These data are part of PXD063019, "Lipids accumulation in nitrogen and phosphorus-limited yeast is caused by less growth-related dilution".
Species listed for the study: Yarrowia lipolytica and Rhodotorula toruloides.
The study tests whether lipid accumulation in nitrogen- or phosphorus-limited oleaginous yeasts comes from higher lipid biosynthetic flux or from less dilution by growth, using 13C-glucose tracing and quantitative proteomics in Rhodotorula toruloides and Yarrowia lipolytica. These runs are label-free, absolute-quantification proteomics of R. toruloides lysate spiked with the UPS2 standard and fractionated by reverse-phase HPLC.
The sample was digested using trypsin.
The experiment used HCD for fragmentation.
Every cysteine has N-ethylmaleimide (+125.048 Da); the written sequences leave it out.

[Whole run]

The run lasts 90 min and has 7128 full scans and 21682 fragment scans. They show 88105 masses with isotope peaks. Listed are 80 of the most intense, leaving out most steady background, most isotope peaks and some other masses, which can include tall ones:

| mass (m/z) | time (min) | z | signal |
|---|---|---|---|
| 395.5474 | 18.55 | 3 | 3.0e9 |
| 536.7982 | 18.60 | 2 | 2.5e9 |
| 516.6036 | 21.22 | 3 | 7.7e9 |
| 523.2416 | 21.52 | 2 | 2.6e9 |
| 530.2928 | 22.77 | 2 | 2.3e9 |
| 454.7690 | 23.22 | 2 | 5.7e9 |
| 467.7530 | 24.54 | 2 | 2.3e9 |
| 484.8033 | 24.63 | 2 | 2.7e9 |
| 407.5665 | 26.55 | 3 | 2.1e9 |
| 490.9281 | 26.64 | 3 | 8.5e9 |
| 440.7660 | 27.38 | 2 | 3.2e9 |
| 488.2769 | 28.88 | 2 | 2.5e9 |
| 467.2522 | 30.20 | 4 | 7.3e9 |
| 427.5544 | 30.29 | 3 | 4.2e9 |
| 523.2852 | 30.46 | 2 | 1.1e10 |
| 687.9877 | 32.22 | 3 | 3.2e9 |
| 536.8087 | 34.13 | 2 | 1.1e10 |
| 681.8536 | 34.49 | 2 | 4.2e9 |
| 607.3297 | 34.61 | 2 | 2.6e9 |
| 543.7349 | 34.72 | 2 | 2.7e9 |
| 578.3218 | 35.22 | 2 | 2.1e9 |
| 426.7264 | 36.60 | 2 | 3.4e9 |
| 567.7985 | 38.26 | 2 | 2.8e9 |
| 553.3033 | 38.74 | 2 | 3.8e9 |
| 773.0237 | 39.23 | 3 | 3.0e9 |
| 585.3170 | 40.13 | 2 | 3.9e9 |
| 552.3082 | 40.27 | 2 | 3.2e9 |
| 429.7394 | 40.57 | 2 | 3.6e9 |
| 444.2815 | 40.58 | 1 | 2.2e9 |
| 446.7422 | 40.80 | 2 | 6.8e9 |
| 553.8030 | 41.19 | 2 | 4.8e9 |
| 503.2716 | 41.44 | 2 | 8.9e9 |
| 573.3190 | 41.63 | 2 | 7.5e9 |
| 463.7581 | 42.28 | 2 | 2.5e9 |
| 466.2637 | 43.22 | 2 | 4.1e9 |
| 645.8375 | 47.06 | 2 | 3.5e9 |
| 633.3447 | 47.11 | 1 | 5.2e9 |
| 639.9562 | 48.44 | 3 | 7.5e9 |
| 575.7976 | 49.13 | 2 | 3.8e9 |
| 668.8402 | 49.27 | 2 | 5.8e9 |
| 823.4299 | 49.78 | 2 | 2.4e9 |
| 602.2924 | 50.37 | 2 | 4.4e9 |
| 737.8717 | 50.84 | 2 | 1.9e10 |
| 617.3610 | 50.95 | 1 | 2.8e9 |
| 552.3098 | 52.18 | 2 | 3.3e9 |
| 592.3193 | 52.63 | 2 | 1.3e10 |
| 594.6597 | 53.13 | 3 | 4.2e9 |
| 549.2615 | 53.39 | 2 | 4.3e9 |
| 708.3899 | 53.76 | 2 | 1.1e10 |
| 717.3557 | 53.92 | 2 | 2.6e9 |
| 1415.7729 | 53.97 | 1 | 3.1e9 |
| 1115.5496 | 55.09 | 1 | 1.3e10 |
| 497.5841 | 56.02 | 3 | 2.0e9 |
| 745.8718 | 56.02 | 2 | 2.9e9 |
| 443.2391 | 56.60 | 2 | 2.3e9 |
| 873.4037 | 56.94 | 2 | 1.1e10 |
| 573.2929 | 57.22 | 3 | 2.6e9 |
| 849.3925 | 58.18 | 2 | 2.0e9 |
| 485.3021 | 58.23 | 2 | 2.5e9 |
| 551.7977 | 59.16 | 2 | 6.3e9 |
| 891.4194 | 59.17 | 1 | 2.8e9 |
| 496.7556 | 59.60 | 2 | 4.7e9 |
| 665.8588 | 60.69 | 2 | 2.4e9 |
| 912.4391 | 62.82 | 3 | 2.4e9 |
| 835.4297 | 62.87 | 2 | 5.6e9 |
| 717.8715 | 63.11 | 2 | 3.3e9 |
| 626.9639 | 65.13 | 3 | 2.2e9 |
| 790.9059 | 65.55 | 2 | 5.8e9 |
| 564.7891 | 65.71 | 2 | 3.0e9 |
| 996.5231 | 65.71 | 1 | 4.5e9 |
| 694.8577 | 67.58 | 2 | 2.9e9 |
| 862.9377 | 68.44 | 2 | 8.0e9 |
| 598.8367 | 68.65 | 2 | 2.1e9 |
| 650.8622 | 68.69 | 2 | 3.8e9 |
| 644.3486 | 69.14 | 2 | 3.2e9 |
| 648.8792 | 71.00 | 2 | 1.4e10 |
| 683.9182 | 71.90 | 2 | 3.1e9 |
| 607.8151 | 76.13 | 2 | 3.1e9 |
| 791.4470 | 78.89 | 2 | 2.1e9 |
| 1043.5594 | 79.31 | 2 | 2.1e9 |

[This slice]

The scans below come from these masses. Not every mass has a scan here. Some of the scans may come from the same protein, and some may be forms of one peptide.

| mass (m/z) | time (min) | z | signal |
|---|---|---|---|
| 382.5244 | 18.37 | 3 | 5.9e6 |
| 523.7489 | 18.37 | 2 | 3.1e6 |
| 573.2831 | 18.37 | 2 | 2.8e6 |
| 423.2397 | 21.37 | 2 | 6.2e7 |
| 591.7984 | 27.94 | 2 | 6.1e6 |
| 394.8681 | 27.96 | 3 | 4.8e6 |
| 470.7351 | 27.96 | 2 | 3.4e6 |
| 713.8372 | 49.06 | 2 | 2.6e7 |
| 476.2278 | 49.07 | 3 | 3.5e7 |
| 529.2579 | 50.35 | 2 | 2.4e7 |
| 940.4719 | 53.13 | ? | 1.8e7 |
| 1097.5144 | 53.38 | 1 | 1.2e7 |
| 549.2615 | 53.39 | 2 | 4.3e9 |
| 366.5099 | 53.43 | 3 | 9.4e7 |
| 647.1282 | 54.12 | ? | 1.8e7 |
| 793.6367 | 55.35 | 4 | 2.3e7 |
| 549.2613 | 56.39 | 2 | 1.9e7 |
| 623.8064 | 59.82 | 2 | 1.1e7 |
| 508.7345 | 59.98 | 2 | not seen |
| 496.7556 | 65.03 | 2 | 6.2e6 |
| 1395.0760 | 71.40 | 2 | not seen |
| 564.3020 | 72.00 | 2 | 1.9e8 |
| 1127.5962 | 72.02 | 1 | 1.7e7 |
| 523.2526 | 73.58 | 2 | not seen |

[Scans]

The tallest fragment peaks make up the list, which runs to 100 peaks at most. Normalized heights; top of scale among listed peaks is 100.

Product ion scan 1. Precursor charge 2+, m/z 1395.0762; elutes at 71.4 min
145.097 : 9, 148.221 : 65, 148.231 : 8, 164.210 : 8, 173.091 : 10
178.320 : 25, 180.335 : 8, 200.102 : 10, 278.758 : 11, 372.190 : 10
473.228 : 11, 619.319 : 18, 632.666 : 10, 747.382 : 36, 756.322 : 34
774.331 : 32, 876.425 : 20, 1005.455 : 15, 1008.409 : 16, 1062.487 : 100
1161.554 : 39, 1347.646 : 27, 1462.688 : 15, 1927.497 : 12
Shortlist:
1. TAAQTDGEPCCDWVGEEGAGH[Oxidation]YVK: moderate, 70%
From: 6-phosphogluconate dehydrogenase, decarboxylating (AAT19DRAFT_15167, A0A2T0A6H7), if the peptide is right
Assignments: 1062.49: y(10) | 1161.55: y(11) | 747.38: y(7) | 756.32: b(8)-H2O | 774.33: b(8) | 1347.65: y(12) | 876.43: y(8) | 619.32: y(5) | 1008.41: y(16)++ | 1005.46: y(9) | 1462.69: y(13) | 473.23: b(5) | 173.09: b(2) | 372.19: b(4) | 200.10: int. AQ | 145.10: a(2)

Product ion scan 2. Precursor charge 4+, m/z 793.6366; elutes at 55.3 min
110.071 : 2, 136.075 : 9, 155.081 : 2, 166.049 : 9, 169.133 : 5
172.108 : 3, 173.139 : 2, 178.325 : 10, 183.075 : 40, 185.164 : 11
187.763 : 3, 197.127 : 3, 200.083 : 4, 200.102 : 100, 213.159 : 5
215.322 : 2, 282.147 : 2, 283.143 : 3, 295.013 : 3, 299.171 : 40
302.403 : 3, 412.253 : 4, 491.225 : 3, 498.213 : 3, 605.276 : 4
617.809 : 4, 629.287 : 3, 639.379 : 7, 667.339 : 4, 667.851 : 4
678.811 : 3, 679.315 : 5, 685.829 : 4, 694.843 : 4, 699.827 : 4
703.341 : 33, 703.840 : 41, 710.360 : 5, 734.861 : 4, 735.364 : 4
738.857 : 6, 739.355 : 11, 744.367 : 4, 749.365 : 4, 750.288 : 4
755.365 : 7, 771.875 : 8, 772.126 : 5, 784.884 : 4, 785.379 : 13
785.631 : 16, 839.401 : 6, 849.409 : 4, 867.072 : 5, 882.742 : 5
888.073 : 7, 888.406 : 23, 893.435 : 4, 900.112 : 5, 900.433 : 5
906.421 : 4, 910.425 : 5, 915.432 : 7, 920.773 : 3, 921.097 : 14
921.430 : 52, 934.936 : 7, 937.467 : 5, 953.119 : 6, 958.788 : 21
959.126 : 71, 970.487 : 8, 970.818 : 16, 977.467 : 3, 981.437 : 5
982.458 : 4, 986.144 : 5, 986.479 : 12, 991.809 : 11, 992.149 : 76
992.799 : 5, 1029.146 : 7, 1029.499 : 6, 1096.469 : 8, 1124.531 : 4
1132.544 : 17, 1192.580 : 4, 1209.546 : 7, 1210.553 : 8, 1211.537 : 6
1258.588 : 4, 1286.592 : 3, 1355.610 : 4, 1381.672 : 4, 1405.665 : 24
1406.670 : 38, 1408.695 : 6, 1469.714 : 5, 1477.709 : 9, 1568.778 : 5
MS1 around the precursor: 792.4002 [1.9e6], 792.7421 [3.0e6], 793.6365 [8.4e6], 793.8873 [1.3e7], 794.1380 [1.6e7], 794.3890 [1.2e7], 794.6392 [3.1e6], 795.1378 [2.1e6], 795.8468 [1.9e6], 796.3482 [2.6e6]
Shortlist: no confident match

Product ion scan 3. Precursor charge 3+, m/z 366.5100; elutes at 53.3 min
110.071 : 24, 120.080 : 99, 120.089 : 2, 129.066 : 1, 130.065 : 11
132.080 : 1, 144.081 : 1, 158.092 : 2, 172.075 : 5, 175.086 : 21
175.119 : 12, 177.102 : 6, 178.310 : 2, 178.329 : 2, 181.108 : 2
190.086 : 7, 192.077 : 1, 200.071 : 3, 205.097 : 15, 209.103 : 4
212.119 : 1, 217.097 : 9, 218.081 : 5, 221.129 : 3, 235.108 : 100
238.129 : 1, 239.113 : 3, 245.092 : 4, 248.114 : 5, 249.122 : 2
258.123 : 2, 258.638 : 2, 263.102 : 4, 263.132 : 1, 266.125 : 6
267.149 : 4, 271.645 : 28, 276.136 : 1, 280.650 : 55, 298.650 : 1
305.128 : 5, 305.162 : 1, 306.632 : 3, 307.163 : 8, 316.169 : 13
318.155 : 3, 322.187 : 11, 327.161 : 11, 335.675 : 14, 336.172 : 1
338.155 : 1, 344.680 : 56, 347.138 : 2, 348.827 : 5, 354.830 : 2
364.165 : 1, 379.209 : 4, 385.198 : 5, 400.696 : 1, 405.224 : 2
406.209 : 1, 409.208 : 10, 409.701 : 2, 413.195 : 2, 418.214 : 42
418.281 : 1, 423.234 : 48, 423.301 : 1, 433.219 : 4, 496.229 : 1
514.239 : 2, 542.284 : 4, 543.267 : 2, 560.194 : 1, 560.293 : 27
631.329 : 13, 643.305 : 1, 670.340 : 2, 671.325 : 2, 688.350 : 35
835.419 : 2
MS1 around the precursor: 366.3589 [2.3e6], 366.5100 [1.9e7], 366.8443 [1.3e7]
Shortlist:
1. DFFGAHTFR: very strong, 99%
From: 6-phosphogluconate dehydrogenase, decarboxylating (AAT19DRAFT_15167, A0A2T0A6H7)
Assignments: 235.11: a(2) | 120.08: imm F | 344.68: y(6)++ | 280.65: y(4)++ | 423.23: y(3) | 418.21: y(7)++ | 688.35: y(6) | 271.65: y(4)-H2O++ | 560.29: y(4) | 110.07: imm H | 205.10: int. FG | 335.68: y(6)-H2O++ | 316.17: y(5)++ | 631.33: y(5) | 175.12: y(1) | 322.19: y(2) | 409.21: y(7)-H2O++ | 307.16: y(5)-H2O++ | 177.10: int. FG-CO | 266.13: int. GAH | 209.10: int. AH | 263.10: b(2) | 542.28: y(4)-H2O | 245.09: b(2)-H2O | 239.11: int. HT | 221.13: int. TF-CO | 181.11: int. AH-CO | 405.22: y(3)-H2O | 671.33: y(6)-NH3 | 413.20: int. FGAH | 670.34: y(6)-H2O | 409.70: y(7)-NH3++ | 543.27: y(4)-NH3 | 158.09: y(1)-NH3 | 249.12: int. TF | 835.42: y(7) | 212.12: y(3)++ | 129.07: int. GA | 406.21: y(3)-NH3 | 276.14: int. FGA | 305.16: y(2)-NH3

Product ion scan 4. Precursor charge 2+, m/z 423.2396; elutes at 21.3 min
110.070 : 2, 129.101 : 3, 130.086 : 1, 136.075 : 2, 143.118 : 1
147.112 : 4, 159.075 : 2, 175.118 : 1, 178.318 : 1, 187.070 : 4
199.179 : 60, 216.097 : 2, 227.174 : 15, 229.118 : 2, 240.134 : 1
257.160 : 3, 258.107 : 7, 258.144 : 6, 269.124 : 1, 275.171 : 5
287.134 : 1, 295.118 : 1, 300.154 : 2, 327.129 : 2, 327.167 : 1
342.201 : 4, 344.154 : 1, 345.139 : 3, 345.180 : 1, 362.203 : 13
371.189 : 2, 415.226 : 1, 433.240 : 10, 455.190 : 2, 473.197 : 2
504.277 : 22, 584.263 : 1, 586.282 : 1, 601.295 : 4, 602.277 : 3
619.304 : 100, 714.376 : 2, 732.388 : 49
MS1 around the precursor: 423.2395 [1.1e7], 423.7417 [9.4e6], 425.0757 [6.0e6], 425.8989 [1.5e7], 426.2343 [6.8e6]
Shortlist:
1. ILDAASQK: very strong, 99%
From: 6-phosphogluconate dehydrogenase, decarboxylating (AAT19DRAFT_15167, A0A2T0A6H7)
Assignments: 619.30: y(6) | 199.18: a(2) | 732.39: y(7) | 504.28: y(5) | 227.17: b(2) | 362.20: y(3) | 433.24: y(4) | 258.11: int. DAA | 258.14: y(2)-NH3 | 275.17: y(2) | 601.30: y(6)-H2O | 147.11: y(1) | 187.07: int. DA | 342.20: b(3) | 129.10: y(1)-H2O | 602.28: y(6)-NH3 | 257.16: y(2)-H2O | 345.14: int. DAAS | 216.10: int. SQ | 300.15: int. LDA | 159.08: int. AS | 229.12: int. LD | 714.38: y(7)-H2O | 371.19: int. LDAA | 415.23: y(4)-H2O | 269.12: int. ASQ-H2O | 130.09: y(1)-NH3 | 345.18: y(3)-NH3 | 287.13: int. ASQ

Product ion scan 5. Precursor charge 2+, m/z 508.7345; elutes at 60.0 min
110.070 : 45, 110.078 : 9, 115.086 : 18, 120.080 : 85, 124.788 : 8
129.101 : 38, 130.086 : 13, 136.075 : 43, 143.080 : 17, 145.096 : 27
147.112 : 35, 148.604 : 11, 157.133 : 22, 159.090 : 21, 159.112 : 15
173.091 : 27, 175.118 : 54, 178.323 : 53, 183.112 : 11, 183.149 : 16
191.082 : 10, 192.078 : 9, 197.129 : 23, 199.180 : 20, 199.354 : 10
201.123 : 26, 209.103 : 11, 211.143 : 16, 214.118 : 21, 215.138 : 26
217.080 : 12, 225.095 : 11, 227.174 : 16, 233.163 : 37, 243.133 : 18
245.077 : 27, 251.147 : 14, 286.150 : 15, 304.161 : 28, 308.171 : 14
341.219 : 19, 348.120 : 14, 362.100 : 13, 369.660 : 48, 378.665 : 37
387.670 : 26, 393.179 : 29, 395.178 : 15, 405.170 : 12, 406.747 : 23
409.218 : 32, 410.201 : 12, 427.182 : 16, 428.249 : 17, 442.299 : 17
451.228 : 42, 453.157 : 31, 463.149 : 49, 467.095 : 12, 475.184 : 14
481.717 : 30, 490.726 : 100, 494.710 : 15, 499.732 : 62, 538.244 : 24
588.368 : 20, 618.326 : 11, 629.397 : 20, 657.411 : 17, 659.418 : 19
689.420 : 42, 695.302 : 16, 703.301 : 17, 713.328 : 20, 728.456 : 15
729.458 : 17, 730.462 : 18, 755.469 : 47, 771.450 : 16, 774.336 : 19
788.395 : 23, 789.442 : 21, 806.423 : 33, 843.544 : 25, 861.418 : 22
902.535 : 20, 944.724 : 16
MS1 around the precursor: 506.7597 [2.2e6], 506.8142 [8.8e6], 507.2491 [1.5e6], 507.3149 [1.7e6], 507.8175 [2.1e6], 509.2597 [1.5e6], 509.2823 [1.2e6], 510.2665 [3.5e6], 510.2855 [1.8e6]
Shortlist:
1. EIADIFER, carrying an aluminium ion in place of three protons (+23.958 Da) at an undetermined site: strong, 90%
From: 6-phosphogluconate dehydrogenase, decarboxylating (AAT19DRAFT_15167, A0A2T0A6H7)
Assignments: 120.08: imm F | 499.73: precursor-H2O++ | 175.12: y(1) | 451.23: y(3) | 378.67: y(6)-H2O++ | 453.16: b(4) | 304.16: y(2) | 215.14: a(2) | 387.67: y(6)++ | 774.34: y(6) | 243.13: b(2) | 703.30: y(5) | 695.30: b(6)-H2O | 286.15: y(2)-H2O

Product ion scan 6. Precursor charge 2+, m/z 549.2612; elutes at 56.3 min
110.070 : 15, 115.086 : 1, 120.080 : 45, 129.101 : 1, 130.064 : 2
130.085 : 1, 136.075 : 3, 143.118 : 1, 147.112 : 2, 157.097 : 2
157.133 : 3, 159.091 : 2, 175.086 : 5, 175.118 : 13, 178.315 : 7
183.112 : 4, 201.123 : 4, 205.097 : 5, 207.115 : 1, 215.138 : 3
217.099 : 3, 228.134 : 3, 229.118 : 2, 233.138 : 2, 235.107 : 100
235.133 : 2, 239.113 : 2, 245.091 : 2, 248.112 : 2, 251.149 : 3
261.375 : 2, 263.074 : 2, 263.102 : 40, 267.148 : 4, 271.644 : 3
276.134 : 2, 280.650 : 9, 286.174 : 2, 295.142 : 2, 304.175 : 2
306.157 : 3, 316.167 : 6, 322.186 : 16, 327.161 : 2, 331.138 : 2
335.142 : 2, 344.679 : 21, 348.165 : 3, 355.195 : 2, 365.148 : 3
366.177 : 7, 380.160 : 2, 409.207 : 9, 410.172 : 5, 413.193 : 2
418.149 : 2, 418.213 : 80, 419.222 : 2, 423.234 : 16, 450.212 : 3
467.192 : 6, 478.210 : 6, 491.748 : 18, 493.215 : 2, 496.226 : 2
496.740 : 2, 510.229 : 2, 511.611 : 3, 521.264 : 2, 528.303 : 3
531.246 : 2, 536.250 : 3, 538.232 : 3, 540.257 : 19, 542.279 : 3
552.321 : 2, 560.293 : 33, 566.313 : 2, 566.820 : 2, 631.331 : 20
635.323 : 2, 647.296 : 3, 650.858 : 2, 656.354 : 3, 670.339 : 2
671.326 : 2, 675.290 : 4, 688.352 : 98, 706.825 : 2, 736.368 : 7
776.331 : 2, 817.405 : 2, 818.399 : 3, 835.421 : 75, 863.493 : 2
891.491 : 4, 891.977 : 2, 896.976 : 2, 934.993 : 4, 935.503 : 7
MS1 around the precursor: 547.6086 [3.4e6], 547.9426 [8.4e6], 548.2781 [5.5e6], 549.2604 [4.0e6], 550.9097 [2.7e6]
Same neutral mass as scan 3, in a different charge state, but 3 min later. Shared peaks include that scan's y(4), y(4)++, y(5), y(5)++, y(6), y(6)++, y(7) and y(7)++.
Shortlist:
1. DFFGAHTFR: very strong, 99%
From: 6-phosphogluconate dehydrogenase, decarboxylating (AAT19DRAFT_15167, A0A2T0A6H7)
Assignments: 235.11: a(2) | 688.35: y(6) | 418.21: y(7)++ | 835.42: y(7) | 120.08: imm F | 263.10: b(2) | 560.29: y(4) | 344.68: y(6)++ | 631.33: y(5) | 540.26: precursor-H2O++ | 491.75: y(8)++ | 322.19: y(2) | 423.23: y(3) | 110.07: imm H | 175.12: y(1) | 280.65: y(4)++ | 409.21: y(7)-H2O++ | 467.19: b(4) | 316.17: y(5)++ | 205.10: int. FG | 410.17: b(3) | 675.29: b(6) | 267.15: int. FF-CO | 542.28: y(4)-H2O | 538.23: b(5) | 647.30: a(6) | 271.64: y(4)-H2O++ | 818.40: y(7)-NH3 | 671.33: y(6)-NH3 | 245.09: b(2)-H2O | 413.19: int. FGAH | 817.41: y(7)-H2O | 670.34: y(6)-H2O | 776.33: b(7) | 276.13: int. FGA | 239.11: int. HT | 304.18: y(2)-H2O | 295.14: int. FF

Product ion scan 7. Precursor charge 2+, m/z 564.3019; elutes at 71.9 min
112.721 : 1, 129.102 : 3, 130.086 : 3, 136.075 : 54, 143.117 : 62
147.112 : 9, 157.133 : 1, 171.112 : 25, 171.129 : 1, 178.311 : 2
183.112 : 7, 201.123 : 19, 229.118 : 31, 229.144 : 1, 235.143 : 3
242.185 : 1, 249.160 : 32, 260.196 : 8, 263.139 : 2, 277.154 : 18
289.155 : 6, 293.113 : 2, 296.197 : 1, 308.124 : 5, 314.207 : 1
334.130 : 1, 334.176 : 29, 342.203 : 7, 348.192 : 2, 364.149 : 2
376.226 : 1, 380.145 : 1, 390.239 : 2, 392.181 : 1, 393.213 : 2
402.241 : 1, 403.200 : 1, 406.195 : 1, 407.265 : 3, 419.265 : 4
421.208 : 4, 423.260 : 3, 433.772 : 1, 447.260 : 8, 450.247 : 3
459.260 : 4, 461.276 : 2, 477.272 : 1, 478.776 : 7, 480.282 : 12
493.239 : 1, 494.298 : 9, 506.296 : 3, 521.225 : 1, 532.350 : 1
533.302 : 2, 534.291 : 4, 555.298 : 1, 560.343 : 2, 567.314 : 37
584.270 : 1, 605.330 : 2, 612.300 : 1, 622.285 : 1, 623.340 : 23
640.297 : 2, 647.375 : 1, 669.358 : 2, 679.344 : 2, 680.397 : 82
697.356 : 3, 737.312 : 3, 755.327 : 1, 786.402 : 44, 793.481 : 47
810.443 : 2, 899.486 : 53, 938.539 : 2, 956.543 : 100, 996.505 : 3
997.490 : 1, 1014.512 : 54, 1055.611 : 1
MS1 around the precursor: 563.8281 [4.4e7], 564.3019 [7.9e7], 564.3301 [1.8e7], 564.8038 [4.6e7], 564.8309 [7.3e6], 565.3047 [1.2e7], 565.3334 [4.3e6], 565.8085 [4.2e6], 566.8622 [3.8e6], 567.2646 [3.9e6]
Shortlist:
1. IDLYESFIK: very strong, 99%
From: BY PROTMAP: gi|472582869|gb|EMS20540.1| 26S proteasome regulatory subunit N9 [Rhodosporidium toruloides NP11] gi|647402130|emb|CDR48438.1| RHTO0S17e03620g1_1 [Rhodosporidium toruloides] (FGENESH: predicted gene_13.1, A0A0K3CPD0)
Assignments: 136.08: imm Y | 1014.51: y(8) | 899.49: y(7) | 786.40: y(6) | 229.12: b(2) | 623.34: y(5) | 201.12: a(2) | 147.11: y(1) | 494.30: y(4) | 260.20: y(2) | 342.20: b(3) | 129.10: y(1)-H2O | 996.51: y(8)-H2O | 130.09: y(1)-NH3 | 450.25: y(7)++ | 407.27: y(3) | 364.15: int. ESF | 390.24: y(3)-NH3 | 605.33: y(5)-H2O | 348.19: int. SFI | 477.27: y(4)-NH3 | 314.21: a(3) | 392.18: int. DLY | 521.23: int. DLYE | 997.49: y(8)-NH3 | 555.30: precursor-H2O++ | 406.20: int. LYE | 380.15: int. YES | 242.19: y(2)-H2O
Another precursor seems to contribute: AVYLLSGYLK (2+, m/z 563.83): 171.11: b(2) | 334.18: b(3) | 423.26: y(3) | 447.26: b(4) | 480.28: y(4) | 560.34: b(5) | 567.31: y(5) | 647.38: b(6) | 680.40: y(6) | 793.48: y(7) | 956.54: y(8) | 1055.61: y(9)

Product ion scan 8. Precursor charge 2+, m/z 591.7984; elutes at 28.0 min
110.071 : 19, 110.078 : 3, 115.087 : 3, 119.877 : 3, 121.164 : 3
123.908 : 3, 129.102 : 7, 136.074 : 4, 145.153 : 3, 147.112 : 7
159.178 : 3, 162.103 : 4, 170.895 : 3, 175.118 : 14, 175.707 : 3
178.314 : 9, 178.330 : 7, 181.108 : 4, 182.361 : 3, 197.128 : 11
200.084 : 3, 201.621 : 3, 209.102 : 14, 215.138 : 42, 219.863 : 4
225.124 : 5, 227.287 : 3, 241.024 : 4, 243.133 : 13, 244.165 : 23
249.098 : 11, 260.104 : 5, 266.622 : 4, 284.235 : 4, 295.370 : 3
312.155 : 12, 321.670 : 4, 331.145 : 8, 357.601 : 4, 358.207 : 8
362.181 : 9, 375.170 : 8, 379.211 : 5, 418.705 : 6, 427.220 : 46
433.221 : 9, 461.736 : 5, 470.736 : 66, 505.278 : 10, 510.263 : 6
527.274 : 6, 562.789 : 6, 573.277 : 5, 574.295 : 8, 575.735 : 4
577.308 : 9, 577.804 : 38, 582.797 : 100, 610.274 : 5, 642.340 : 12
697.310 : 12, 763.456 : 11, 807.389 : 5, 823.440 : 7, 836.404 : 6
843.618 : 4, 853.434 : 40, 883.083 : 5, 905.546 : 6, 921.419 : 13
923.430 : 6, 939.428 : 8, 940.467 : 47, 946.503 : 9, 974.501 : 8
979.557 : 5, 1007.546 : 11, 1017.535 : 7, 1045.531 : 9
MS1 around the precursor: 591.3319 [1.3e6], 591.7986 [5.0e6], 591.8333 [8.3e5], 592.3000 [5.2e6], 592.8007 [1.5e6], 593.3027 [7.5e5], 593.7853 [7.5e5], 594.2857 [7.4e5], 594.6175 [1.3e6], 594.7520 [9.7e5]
Shortlist:
1. EISPNHFNPK: very strong, 99%
From: Uncharacterized protein (AAT19DRAFT_12561, A0A2T0AGL2)
Assignments: 582.80: precursor-H2O++ | 470.74: y(8)++ | 940.47: y(8) | 427.22: b(4) | 215.14: a(2) | 853.43: y(7) | 244.17: y(2) | 110.07: imm H | 243.13: b(2) | 921.42: b(8)-H2O | 312.16: b(3)-H2O | 642.34: y(5) | 505.28: y(4) | 358.21: y(3) | 939.43: b(8) | 331.15: b(6)-NH3++ | 129.10: y(1)-H2O | 147.11: y(1) | 923.43: y(8)-NH3 | 418.71: y(7)-NH3++ | 836.40: y(7)-NH3 | 527.27: y(9)++ | 807.39: b(7)-H2O | 610.27: int. PNHFN | 461.74: y(8)-H2O++ | 225.12: b(2)-H2O | 321.67: y(5)++

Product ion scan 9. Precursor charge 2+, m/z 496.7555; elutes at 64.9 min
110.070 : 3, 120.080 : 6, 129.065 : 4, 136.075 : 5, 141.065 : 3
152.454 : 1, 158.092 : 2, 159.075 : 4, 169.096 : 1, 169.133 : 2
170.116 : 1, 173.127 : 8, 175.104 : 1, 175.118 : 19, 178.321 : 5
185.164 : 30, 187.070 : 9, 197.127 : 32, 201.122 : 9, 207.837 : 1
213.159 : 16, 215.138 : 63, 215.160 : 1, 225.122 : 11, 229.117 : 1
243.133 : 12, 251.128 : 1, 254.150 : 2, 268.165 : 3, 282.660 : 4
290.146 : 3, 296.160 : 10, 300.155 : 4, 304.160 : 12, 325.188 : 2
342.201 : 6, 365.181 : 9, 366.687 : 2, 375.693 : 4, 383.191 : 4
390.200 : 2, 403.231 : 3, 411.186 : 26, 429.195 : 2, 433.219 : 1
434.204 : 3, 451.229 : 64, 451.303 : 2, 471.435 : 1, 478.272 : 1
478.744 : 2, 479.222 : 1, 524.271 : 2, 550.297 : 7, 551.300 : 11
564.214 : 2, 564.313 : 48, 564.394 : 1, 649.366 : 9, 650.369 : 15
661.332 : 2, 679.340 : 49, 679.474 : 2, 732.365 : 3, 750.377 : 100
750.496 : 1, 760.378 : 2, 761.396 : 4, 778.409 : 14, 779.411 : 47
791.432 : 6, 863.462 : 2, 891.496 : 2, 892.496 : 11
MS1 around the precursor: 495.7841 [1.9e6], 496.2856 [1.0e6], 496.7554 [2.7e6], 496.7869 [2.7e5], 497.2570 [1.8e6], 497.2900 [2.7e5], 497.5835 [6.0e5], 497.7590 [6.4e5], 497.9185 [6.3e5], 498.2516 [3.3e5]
Against scan 5, this peptide measures about 23.96 Da lighter. The peaks in common include that scan's b(2), y(1), y(2) and y(3). Moved by the same mass, divided by the ion's charge: that scan's b(4) to 429.20, y(5) to 679.34, y(6) to 750.38, y(6)++ to 375.69.
Shortlist:
1. EIADIFER: very strong, 99%
From: 6-phosphogluconate dehydrogenase, decarboxylating (AAT19DRAFT_15167, A0A2T0A6H7)
Assignments: 750.38: y(6) | 451.23: y(3) | 215.14: a(2) | 679.34: y(5) | 564.31: y(4) | 411.19: b(4)-H2O | 175.12: y(1) | 304.16: y(2) | 243.13: b(2) | 225.12: b(2)-H2O | 296.16: b(3)-H2O | 187.07: int. AD | 201.12: int. DI-CO | 120.08: imm F | 282.66: y(4)++ | 375.69: y(6)++ | 300.16: int. IAD | 159.08: int. AD-CO | 434.20: y(3)-NH3 | 732.37: y(6)-H2O | 863.46: y(7) | 524.27: b(5)-H2O | 661.33: y(5)-H2O | 158.09: y(1)-NH3 | 429.20: b(4) | 366.69: y(6)-H2O++ | 390.20: int. IFE | 433.22: y(3)-H2O | 229.12: int. DI

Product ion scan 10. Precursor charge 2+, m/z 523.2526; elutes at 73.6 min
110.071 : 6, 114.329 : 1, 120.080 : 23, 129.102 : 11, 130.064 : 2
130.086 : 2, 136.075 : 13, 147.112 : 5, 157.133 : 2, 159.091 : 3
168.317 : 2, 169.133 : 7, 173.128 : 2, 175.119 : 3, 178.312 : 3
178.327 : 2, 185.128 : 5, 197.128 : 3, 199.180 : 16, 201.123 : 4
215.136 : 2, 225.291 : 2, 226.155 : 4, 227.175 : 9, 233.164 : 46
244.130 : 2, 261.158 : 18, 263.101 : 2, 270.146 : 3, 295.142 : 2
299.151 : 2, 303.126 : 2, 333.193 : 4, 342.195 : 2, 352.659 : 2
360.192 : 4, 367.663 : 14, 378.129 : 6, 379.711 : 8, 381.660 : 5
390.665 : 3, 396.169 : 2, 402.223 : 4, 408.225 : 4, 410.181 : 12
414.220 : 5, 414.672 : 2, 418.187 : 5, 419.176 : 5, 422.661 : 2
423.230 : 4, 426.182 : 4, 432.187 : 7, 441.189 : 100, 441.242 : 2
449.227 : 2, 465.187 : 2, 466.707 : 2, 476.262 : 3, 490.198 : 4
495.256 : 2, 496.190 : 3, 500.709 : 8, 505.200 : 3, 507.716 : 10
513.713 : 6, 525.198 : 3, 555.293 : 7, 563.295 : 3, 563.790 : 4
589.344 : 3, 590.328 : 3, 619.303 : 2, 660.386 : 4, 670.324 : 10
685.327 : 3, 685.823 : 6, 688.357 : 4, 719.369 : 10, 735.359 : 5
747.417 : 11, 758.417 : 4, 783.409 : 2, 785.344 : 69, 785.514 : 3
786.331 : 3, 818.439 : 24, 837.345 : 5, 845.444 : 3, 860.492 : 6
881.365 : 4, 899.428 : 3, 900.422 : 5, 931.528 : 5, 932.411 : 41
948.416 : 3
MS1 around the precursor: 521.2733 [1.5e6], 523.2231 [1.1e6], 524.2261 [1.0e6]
Shortlist:
1. LFDDFFNK: very strong, 99%
From: 6-phosphogluconate dehydrogenase, decarboxylating (AAT19DRAFT_15167, A0A2T0A6H7)
Assignments: 785.34: b(6) | 233.16: a(2) | 932.41: y(7) | 120.08: imm F | 261.16: b(2) | 129.10: y(1)-H2O | 670.32: y(5) | 555.29: y(4) | 378.13: int. FDD | 147.11: y(1) | 408.23: y(3) | 881.37: b(7)-H2O | 525.20: int. FDDF | 466.71: y(7)++ | 244.13: y(2)-NH3 | 130.09: y(1)-NH3

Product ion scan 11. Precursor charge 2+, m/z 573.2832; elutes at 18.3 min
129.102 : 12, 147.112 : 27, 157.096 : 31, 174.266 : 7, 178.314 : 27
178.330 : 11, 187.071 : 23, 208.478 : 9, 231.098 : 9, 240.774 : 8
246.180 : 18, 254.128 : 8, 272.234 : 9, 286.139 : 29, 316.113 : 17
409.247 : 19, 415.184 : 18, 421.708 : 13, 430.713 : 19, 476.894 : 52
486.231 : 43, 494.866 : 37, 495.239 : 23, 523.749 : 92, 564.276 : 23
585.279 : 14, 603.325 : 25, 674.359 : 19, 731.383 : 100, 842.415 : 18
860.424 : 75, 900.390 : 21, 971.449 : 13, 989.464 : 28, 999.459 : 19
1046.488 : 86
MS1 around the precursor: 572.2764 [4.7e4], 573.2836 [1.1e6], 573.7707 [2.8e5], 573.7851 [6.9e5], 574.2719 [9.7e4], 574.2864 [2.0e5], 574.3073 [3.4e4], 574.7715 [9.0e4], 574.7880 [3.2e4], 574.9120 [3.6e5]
Shortlist:
1. VGEEGAGHYVK: very strong, 99%
From: 6-phosphogluconate dehydrogenase, decarboxylating (AAT19DRAFT_15167, A0A2T0A6H7)
Assignments: 731.38: y(7) | 523.75: y(10)++ | 1046.49: y(10) | 860.42: y(8) | 486.23: y(9)-H2O++ | 157.10: b(2) | 286.14: b(3) | 989.46: y(9) | 147.11: y(1) | 603.33: y(5) | 495.24: y(9)++ | 187.07: int. GE | 564.28: precursor-H2O++ | 900.39: b(9) | 430.71: y(8)++ | 674.36: y(6) | 999.46: b(10) | 409.25: y(3) | 415.18: b(4) | 246.18: y(2) | 842.42: y(8)-H2O | 316.11: int. GEE | 421.71: y(8)-H2O++ | 971.45: y(9)-H2O | 129.10: a(2)

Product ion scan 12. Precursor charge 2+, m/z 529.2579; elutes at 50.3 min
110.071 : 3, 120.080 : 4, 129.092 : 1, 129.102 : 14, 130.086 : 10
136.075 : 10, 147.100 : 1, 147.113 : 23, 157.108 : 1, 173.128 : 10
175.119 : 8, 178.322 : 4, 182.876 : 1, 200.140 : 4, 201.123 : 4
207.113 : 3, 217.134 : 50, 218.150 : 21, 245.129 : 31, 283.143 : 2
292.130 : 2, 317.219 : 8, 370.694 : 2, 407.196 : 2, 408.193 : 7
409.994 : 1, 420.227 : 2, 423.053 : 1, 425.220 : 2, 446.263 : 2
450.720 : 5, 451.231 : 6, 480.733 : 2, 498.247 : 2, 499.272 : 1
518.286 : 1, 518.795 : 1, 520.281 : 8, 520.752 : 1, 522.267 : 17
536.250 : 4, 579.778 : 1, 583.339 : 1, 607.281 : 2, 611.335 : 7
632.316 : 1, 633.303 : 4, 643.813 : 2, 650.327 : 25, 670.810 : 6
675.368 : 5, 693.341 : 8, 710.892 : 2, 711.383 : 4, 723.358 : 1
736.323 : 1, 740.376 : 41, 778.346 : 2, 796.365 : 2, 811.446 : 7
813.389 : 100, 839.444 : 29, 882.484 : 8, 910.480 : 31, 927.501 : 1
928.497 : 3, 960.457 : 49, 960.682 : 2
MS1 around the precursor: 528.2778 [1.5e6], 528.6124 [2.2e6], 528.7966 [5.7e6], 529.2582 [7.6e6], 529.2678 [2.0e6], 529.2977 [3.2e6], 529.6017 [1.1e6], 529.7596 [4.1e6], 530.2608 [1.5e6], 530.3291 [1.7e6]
Shortlist:
1. PFYQAFER: very strong, 99%
From: BY PROTMAP: gi|472582869|gb|EMS20540.1| 26S proteasome regulatory subunit N9 [Rhodosporidium toruloides NP11] gi|647402130|emb|CDR48438.1| RHTO0S17e03620g1_1 [Rhodosporidium toruloides] (FGENESH: predicted gene_13.1, A0A0K3CPD0)
Assignments: 813.39: y(6) | 217.13: a(2) | 960.46: y(7) | 245.13: b(2) | 650.33: y(5) | 522.27: y(4) | 136.08: imm Y | 175.12: y(1) | 408.19: b(3) | 451.23: y(3) | 633.30: y(5)-NH3 | 536.25: b(4) | 120.08: imm F | 292.13: int. YQ | 480.73: y(7)++ | 407.20: y(6)++ | 796.37: y(6)-NH3 | 632.32: y(5)-H2O | 157.11: y(1)-H2O

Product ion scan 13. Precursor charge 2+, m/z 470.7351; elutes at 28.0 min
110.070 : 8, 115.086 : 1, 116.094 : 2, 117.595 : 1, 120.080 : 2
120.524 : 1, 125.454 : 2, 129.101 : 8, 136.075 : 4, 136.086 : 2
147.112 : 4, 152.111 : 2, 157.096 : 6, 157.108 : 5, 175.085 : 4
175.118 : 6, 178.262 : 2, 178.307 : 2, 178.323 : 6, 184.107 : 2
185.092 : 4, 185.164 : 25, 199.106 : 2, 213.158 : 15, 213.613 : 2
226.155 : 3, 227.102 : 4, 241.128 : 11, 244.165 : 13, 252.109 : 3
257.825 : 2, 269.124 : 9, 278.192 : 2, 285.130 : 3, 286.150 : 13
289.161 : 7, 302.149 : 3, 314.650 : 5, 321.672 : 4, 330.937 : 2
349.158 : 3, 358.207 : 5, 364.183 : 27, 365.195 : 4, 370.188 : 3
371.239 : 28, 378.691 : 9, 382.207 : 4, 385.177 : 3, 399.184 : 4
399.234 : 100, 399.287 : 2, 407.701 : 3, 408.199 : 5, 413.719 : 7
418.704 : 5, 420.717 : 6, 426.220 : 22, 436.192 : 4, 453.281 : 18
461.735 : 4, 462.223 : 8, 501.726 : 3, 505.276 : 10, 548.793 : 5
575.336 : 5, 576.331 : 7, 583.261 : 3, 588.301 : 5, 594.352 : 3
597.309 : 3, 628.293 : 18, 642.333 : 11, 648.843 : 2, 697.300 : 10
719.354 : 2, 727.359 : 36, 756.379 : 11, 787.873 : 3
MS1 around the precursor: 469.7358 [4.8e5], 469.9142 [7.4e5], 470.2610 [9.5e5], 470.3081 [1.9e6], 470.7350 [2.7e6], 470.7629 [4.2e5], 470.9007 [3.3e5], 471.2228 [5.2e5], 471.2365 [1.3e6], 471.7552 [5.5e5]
Against scan 8, the neutral mass is about 242.13 Da lighter. The two peak together, so the shorter may have broken off the longer in the ion source. Recurring here: that scan's y(1), y(2), y(3), y(4), y(5) and y(5)++. Shifted by that mass: scan 8's b(4) to 185.09 (b(2) here), b(8) to 697.30 (b(6) here).
Shortlist:
1. SPNHFNPK: very strong, 99%
From: Uncharacterized protein (AAT19DRAFT_12561, A0A2T0AGL2)
Assignments: 244.17: y(2) | 756.38: y(6) | 642.33: y(5) | 697.30: b(6) | 505.28: y(4) | 378.69: y(6)++ | 110.07: imm H | 462.22: precursor-NH3++ | 129.10: y(1)-H2O | 157.10: a(2) | 358.21: y(3) | 418.70: y(7)-NH3++ | 408.20: a(4) | 436.19: b(4) | 147.11: y(1) | 185.09: b(2) | 321.67: y(5)++ | 461.74: precursor-H2O++ | 226.16: y(2)-H2O | 583.26: b(5) | 349.16: b(6)++ | 120.08: imm F

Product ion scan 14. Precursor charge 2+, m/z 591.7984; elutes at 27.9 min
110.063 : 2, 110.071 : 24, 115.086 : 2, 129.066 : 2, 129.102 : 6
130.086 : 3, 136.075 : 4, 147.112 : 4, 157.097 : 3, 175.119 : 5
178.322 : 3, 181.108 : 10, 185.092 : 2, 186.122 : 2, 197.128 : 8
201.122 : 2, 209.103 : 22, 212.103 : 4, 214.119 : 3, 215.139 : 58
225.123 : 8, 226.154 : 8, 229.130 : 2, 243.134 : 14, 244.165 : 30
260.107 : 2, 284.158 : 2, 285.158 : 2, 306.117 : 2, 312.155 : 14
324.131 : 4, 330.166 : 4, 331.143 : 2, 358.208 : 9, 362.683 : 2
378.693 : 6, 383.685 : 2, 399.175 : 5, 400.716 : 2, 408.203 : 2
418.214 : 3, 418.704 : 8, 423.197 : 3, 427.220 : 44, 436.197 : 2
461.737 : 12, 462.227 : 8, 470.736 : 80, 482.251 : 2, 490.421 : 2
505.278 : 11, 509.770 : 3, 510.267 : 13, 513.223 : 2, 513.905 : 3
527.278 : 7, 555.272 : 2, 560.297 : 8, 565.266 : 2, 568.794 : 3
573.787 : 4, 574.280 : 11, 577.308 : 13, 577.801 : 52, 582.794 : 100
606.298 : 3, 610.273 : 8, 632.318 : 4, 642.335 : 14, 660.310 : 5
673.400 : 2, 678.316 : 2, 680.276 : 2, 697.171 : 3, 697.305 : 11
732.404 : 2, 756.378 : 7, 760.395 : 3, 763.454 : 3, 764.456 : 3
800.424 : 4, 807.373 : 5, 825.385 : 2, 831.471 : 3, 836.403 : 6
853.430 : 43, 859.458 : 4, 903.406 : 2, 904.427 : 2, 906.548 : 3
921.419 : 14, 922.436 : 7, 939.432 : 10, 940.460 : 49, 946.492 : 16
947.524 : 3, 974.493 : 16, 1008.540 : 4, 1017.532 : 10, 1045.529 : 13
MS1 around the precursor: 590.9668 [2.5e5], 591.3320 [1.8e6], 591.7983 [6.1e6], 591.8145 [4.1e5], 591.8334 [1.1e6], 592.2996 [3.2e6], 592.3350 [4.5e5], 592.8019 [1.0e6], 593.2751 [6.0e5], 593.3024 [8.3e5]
The same precursor as scan 8 and at about the same time. The peaks in common include scan 8's y(2), y(3), y(4), y(5), y(7), y(8), y(8)++ and y(9)++.
Shortlist:
1. EISPNHFNPK: very strong, 99%
From: Uncharacterized protein (AAT19DRAFT_12561, A0A2T0AGL2)
Assignments: 582.79: precursor-H2O++ | 470.74: y(8)++ | 215.14: a(2) | 940.46: y(8) | 427.22: b(4) | 853.43: y(7) | 244.17: y(2) | 110.07: imm H | 243.13: b(2) | 921.42: b(8)-H2O | 642.34: y(5) | 312.16: b(3)-H2O | 505.28: y(4) | 939.43: b(8) | 358.21: y(3) | 610.27: int. PNHFN | 226.15: y(2)-H2O | 225.12: b(2)-H2O | 418.70: y(7)-NH3++ | 756.38: y(6) | 527.28: y(9)++ | 129.10: y(1)-H2O | 378.69: y(6)++ | 836.40: y(7)-NH3 | 660.31: b(6)-H2O | 807.37: b(7)-H2O | 399.18: int. NHF | 147.11: y(1) | 212.10: int. PN | 330.17: b(3) | 130.09: y(1)-NH3 | 157.10: int. SP-CO | 678.32: b(6) | 513.22: int. NHFN | 185.09: int. SP | 201.12: int. IS | 825.39: b(7)

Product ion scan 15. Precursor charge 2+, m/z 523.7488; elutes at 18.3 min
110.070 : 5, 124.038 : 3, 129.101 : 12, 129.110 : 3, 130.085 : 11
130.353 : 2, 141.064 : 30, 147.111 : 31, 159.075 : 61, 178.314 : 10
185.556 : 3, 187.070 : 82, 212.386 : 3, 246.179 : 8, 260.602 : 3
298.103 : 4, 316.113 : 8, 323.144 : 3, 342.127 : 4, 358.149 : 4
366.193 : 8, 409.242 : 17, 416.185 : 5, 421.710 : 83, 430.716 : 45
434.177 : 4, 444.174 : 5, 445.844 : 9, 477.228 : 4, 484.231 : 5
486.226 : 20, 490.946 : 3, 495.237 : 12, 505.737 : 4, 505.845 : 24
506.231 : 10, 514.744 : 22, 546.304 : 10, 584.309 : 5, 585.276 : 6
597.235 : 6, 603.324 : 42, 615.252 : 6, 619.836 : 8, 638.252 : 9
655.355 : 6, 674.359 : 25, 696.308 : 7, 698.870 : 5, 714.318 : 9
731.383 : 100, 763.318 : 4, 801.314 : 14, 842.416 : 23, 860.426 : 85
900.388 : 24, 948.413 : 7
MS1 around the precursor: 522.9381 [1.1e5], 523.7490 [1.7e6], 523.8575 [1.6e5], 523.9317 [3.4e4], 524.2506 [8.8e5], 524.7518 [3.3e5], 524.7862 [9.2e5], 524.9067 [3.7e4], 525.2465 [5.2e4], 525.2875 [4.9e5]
Relative to scan 11, the neutral mass is about 99.07 Da lighter. The two peak together, so the shorter may have broken off the longer in the ion source. Recurring here: scan 11's y(2), y(3), y(5), y(6), y(7), y(8), y(8)++ and y(9)++. Moved by the same mass: that scan's b(3) to 187.07 (b(2) here), b(4) to 316.11 (b(3) here), b(9) to 801.31 (b(8) here), b(10) to 900.39 (b(9) here).
Shortlist:
1. GEEGAGHYVK: very strong, 99%
From: 6-phosphogluconate dehydrogenase, decarboxylating (AAT19DRAFT_15167, A0A2T0A6H7)
Assignments: 731.38: y(7) | 860.43: y(8) | 421.71: y(8)-H2O++ | 187.07: b(2) | 159.08: a(2) | 430.72: y(8)++ | 603.32: y(5) | 147.11: y(1) | 674.36: y(6) | 900.39: b(9) | 842.42: y(8)-H2O | 514.74: precursor-H2O++ | 486.23: y(9)-H2O++ | 409.24: y(3) | 801.31: b(8) | 495.24: y(9)++ | 129.10: y(1)-H2O | 130.09: y(1)-NH3 | 546.30: y(4) | 638.25: b(7) | 366.19: y(7)++ | 316.11: b(3) | 246.18: y(2) | 110.07: imm H | 444.17: b(5) | 358.15: int. GHY | 298.10: b(3)-H2O | 323.14: int. GAGH

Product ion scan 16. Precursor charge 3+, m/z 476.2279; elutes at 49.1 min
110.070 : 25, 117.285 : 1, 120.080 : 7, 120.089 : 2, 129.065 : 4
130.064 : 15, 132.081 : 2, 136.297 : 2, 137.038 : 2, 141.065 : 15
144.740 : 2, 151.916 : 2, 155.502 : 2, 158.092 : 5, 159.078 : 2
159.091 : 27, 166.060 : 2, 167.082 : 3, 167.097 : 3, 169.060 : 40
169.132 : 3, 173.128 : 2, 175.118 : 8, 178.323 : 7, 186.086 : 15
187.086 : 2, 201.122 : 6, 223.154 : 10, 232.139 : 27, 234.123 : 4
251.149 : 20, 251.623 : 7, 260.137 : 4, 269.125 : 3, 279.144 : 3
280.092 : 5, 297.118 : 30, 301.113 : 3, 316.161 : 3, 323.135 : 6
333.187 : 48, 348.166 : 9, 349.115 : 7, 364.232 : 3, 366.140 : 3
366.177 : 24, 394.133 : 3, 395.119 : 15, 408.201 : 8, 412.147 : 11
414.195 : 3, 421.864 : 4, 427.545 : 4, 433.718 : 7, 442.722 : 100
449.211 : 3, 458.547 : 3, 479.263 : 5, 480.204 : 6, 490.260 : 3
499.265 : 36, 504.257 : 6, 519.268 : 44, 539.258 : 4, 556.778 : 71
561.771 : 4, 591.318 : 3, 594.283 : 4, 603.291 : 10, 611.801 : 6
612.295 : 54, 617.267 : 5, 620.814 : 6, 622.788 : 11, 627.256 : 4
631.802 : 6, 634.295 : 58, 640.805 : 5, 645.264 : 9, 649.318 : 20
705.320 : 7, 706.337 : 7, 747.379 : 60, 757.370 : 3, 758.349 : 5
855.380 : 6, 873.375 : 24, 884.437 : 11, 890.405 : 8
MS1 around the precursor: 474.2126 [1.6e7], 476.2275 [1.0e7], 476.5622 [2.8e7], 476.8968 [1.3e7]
Shortlist:
1. EGQDIHIN[Deamidated]WTGR: very strong, 99%
From: 6-phosphogluconate dehydrogenase, decarboxylating (AAT19DRAFT_15167, A0A2T0A6H7)
Assignments: 442.72: y(7)++ | 556.78: y(9)++ | 747.38: y(6) | 634.30: y(5) | 612.30: y(10)-NH3++ | 333.19: y(3) | 519.27: y(4) | 169.06: b(2)-H2O | 499.27: y(8)++ | 297.12: b(3)-H2O | 159.09: imm W | 232.14: y(2) | 110.07: imm H | 366.18: int. DIH | 251.15: int. IH | 649.32: y(11)++ | 186.09: int. GQ | 884.44: y(7) | 412.15: b(4)-H2O | 223.15: int. IH-CO | 175.12: y(1) | 890.41: b(8)-H2O | 251.62: y(4)-NH3++ | 433.72: y(7)-H2O++ | 611.80: y(10)-H2O++ | 479.26: int. DIHI | 640.81: y(11)-NH3++ | 158.09: y(1)-NH3 | 617.27: y(5)-NH3 | 260.14: y(4)++ | 301.11: int. GQD | 490.26: y(8)-H2O++ | 316.16: y(3)-NH3 | 364.23: int. IHI | 167.10: y(3)++ | 159.08: a(2)

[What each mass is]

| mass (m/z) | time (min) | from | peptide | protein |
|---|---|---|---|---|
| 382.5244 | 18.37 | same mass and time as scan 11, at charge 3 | VGEEGAGHYVK | 6-phosphogluconate dehydrogenase, decarboxylating (A0A2T0A6H7) |
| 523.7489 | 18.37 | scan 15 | GEEGAGHYVK | 6-phosphogluconate dehydrogenase, decarboxylating (A0A2T0A6H7) |
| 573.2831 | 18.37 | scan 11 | VGEEGAGHYVK | 6-phosphogluconate dehydrogenase, decarboxylating (A0A2T0A6H7) |
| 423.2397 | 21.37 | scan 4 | ILDAASQK | 6-phosphogluconate dehydrogenase, decarboxylating (A0A2T0A6H7) |
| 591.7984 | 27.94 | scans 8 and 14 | EISPNHFNPK | Uncharacterized protein (A0A2T0AGL2) |
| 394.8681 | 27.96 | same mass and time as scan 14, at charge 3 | EISPNHFNPK | Uncharacterized protein (A0A2T0AGL2) |
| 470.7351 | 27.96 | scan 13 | SPNHFNPK | Uncharacterized protein (A0A2T0AGL2) |
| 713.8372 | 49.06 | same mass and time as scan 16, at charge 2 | EGQDIHIN[Deamidated]WTGR | 6-phosphogluconate dehydrogenase, decarboxylating (A0A2T0A6H7) |
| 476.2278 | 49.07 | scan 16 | EGQDIHIN[Deamidated]WTGR | 6-phosphogluconate dehydrogenase, decarboxylating (A0A2T0A6H7) |
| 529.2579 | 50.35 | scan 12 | PFYQAFER | BY PROTMAP: gi|472582869|gb|EMS20540.1| 26S proteasome regulatory subunit N9 [Rhodosporidium toruloides NP11] gi|647402130|emb|CDR48438.1| RHTO0S17e03620g1_1 [Rhodosporidium toruloides] (A0A0K3CPD0) |
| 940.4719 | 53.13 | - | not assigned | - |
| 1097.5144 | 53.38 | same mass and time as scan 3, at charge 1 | DFFGAHTFR | 6-phosphogluconate dehydrogenase, decarboxylating (A0A2T0A6H7) |
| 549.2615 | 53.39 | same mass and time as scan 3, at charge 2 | DFFGAHTFR | 6-phosphogluconate dehydrogenase, decarboxylating (A0A2T0A6H7) |
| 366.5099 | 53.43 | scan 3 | DFFGAHTFR | 6-phosphogluconate dehydrogenase, decarboxylating (A0A2T0A6H7) |
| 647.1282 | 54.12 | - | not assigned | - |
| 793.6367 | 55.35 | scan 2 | not assigned | - |
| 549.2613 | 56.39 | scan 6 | DFFGAHTFR | 6-phosphogluconate dehydrogenase, decarboxylating (A0A2T0A6H7) |
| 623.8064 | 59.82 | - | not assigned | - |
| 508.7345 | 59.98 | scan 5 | EIADIFER with an aluminium ion in place of three protons (+23.958 Da) (unlocalised) | 6-phosphogluconate dehydrogenase, decarboxylating (A0A2T0A6H7) |
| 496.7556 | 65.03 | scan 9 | EIADIFER | 6-phosphogluconate dehydrogenase, decarboxylating (A0A2T0A6H7) |
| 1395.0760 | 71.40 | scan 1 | TAAQTDGEPCCDWVGEEGAGH[Oxidation]YVK (uncertain) | 6-phosphogluconate dehydrogenase, decarboxylating (A0A2T0A6H7), if the peptide is right |
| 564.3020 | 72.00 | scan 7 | IDLYESFIK | BY PROTMAP: gi|472582869|gb|EMS20540.1| 26S proteasome regulatory subunit N9 [Rhodosporidium toruloides NP11] gi|647402130|emb|CDR48438.1| RHTO0S17e03620g1_1 [Rhodosporidium toruloides] (A0A0K3CPD0) |
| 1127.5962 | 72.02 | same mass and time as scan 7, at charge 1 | IDLYESFIK | BY PROTMAP: gi|472582869|gb|EMS20540.1| 26S proteasome regulatory subunit N9 [Rhodosporidium toruloides NP11] gi|647402130|emb|CDR48438.1| RHTO0S17e03620g1_1 [Rhodosporidium toruloides] (A0A0K3CPD0) |
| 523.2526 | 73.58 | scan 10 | LFDDFFNK | 6-phosphogluconate dehydrogenase, decarboxylating (A0A2T0A6H7) |

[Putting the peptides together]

- Scans 3, 4, 5, 6, 9, 10, 11, 15 and 16: 7 peptides of 6-phosphogluconate dehydrogenase, decarboxylating (AAT19DRAFT_15167, A0A2T0A6H7). These scans cover residues 175-185, 216-223, 255-262, 391-398, 449-457 and 469-480 of its 491 residues. Scan 1 may belong here too.
- Scans 7 and 12: 2 peptides of BY PROTMAP: gi|472582869|gb|EMS20540.1| 26S proteasome regulatory subunit N9 [Rhodosporidium toruloides NP11] gi|647402130|emb|CDR48438.1| RHTO0S17e03620g1_1 [Rhodosporidium toruloides] (FGENESH: predicted gene_13.1, A0A0K3CPD0). These scans cover residues 30-37 and 65-73 of its 389 residues.
- Scans 8, 13 and 14: 2 peptides of Uncharacterized protein (AAT19DRAFT_12561, A0A2T0AGL2). These scans cover residues 1003-1012 of its 1232 residues.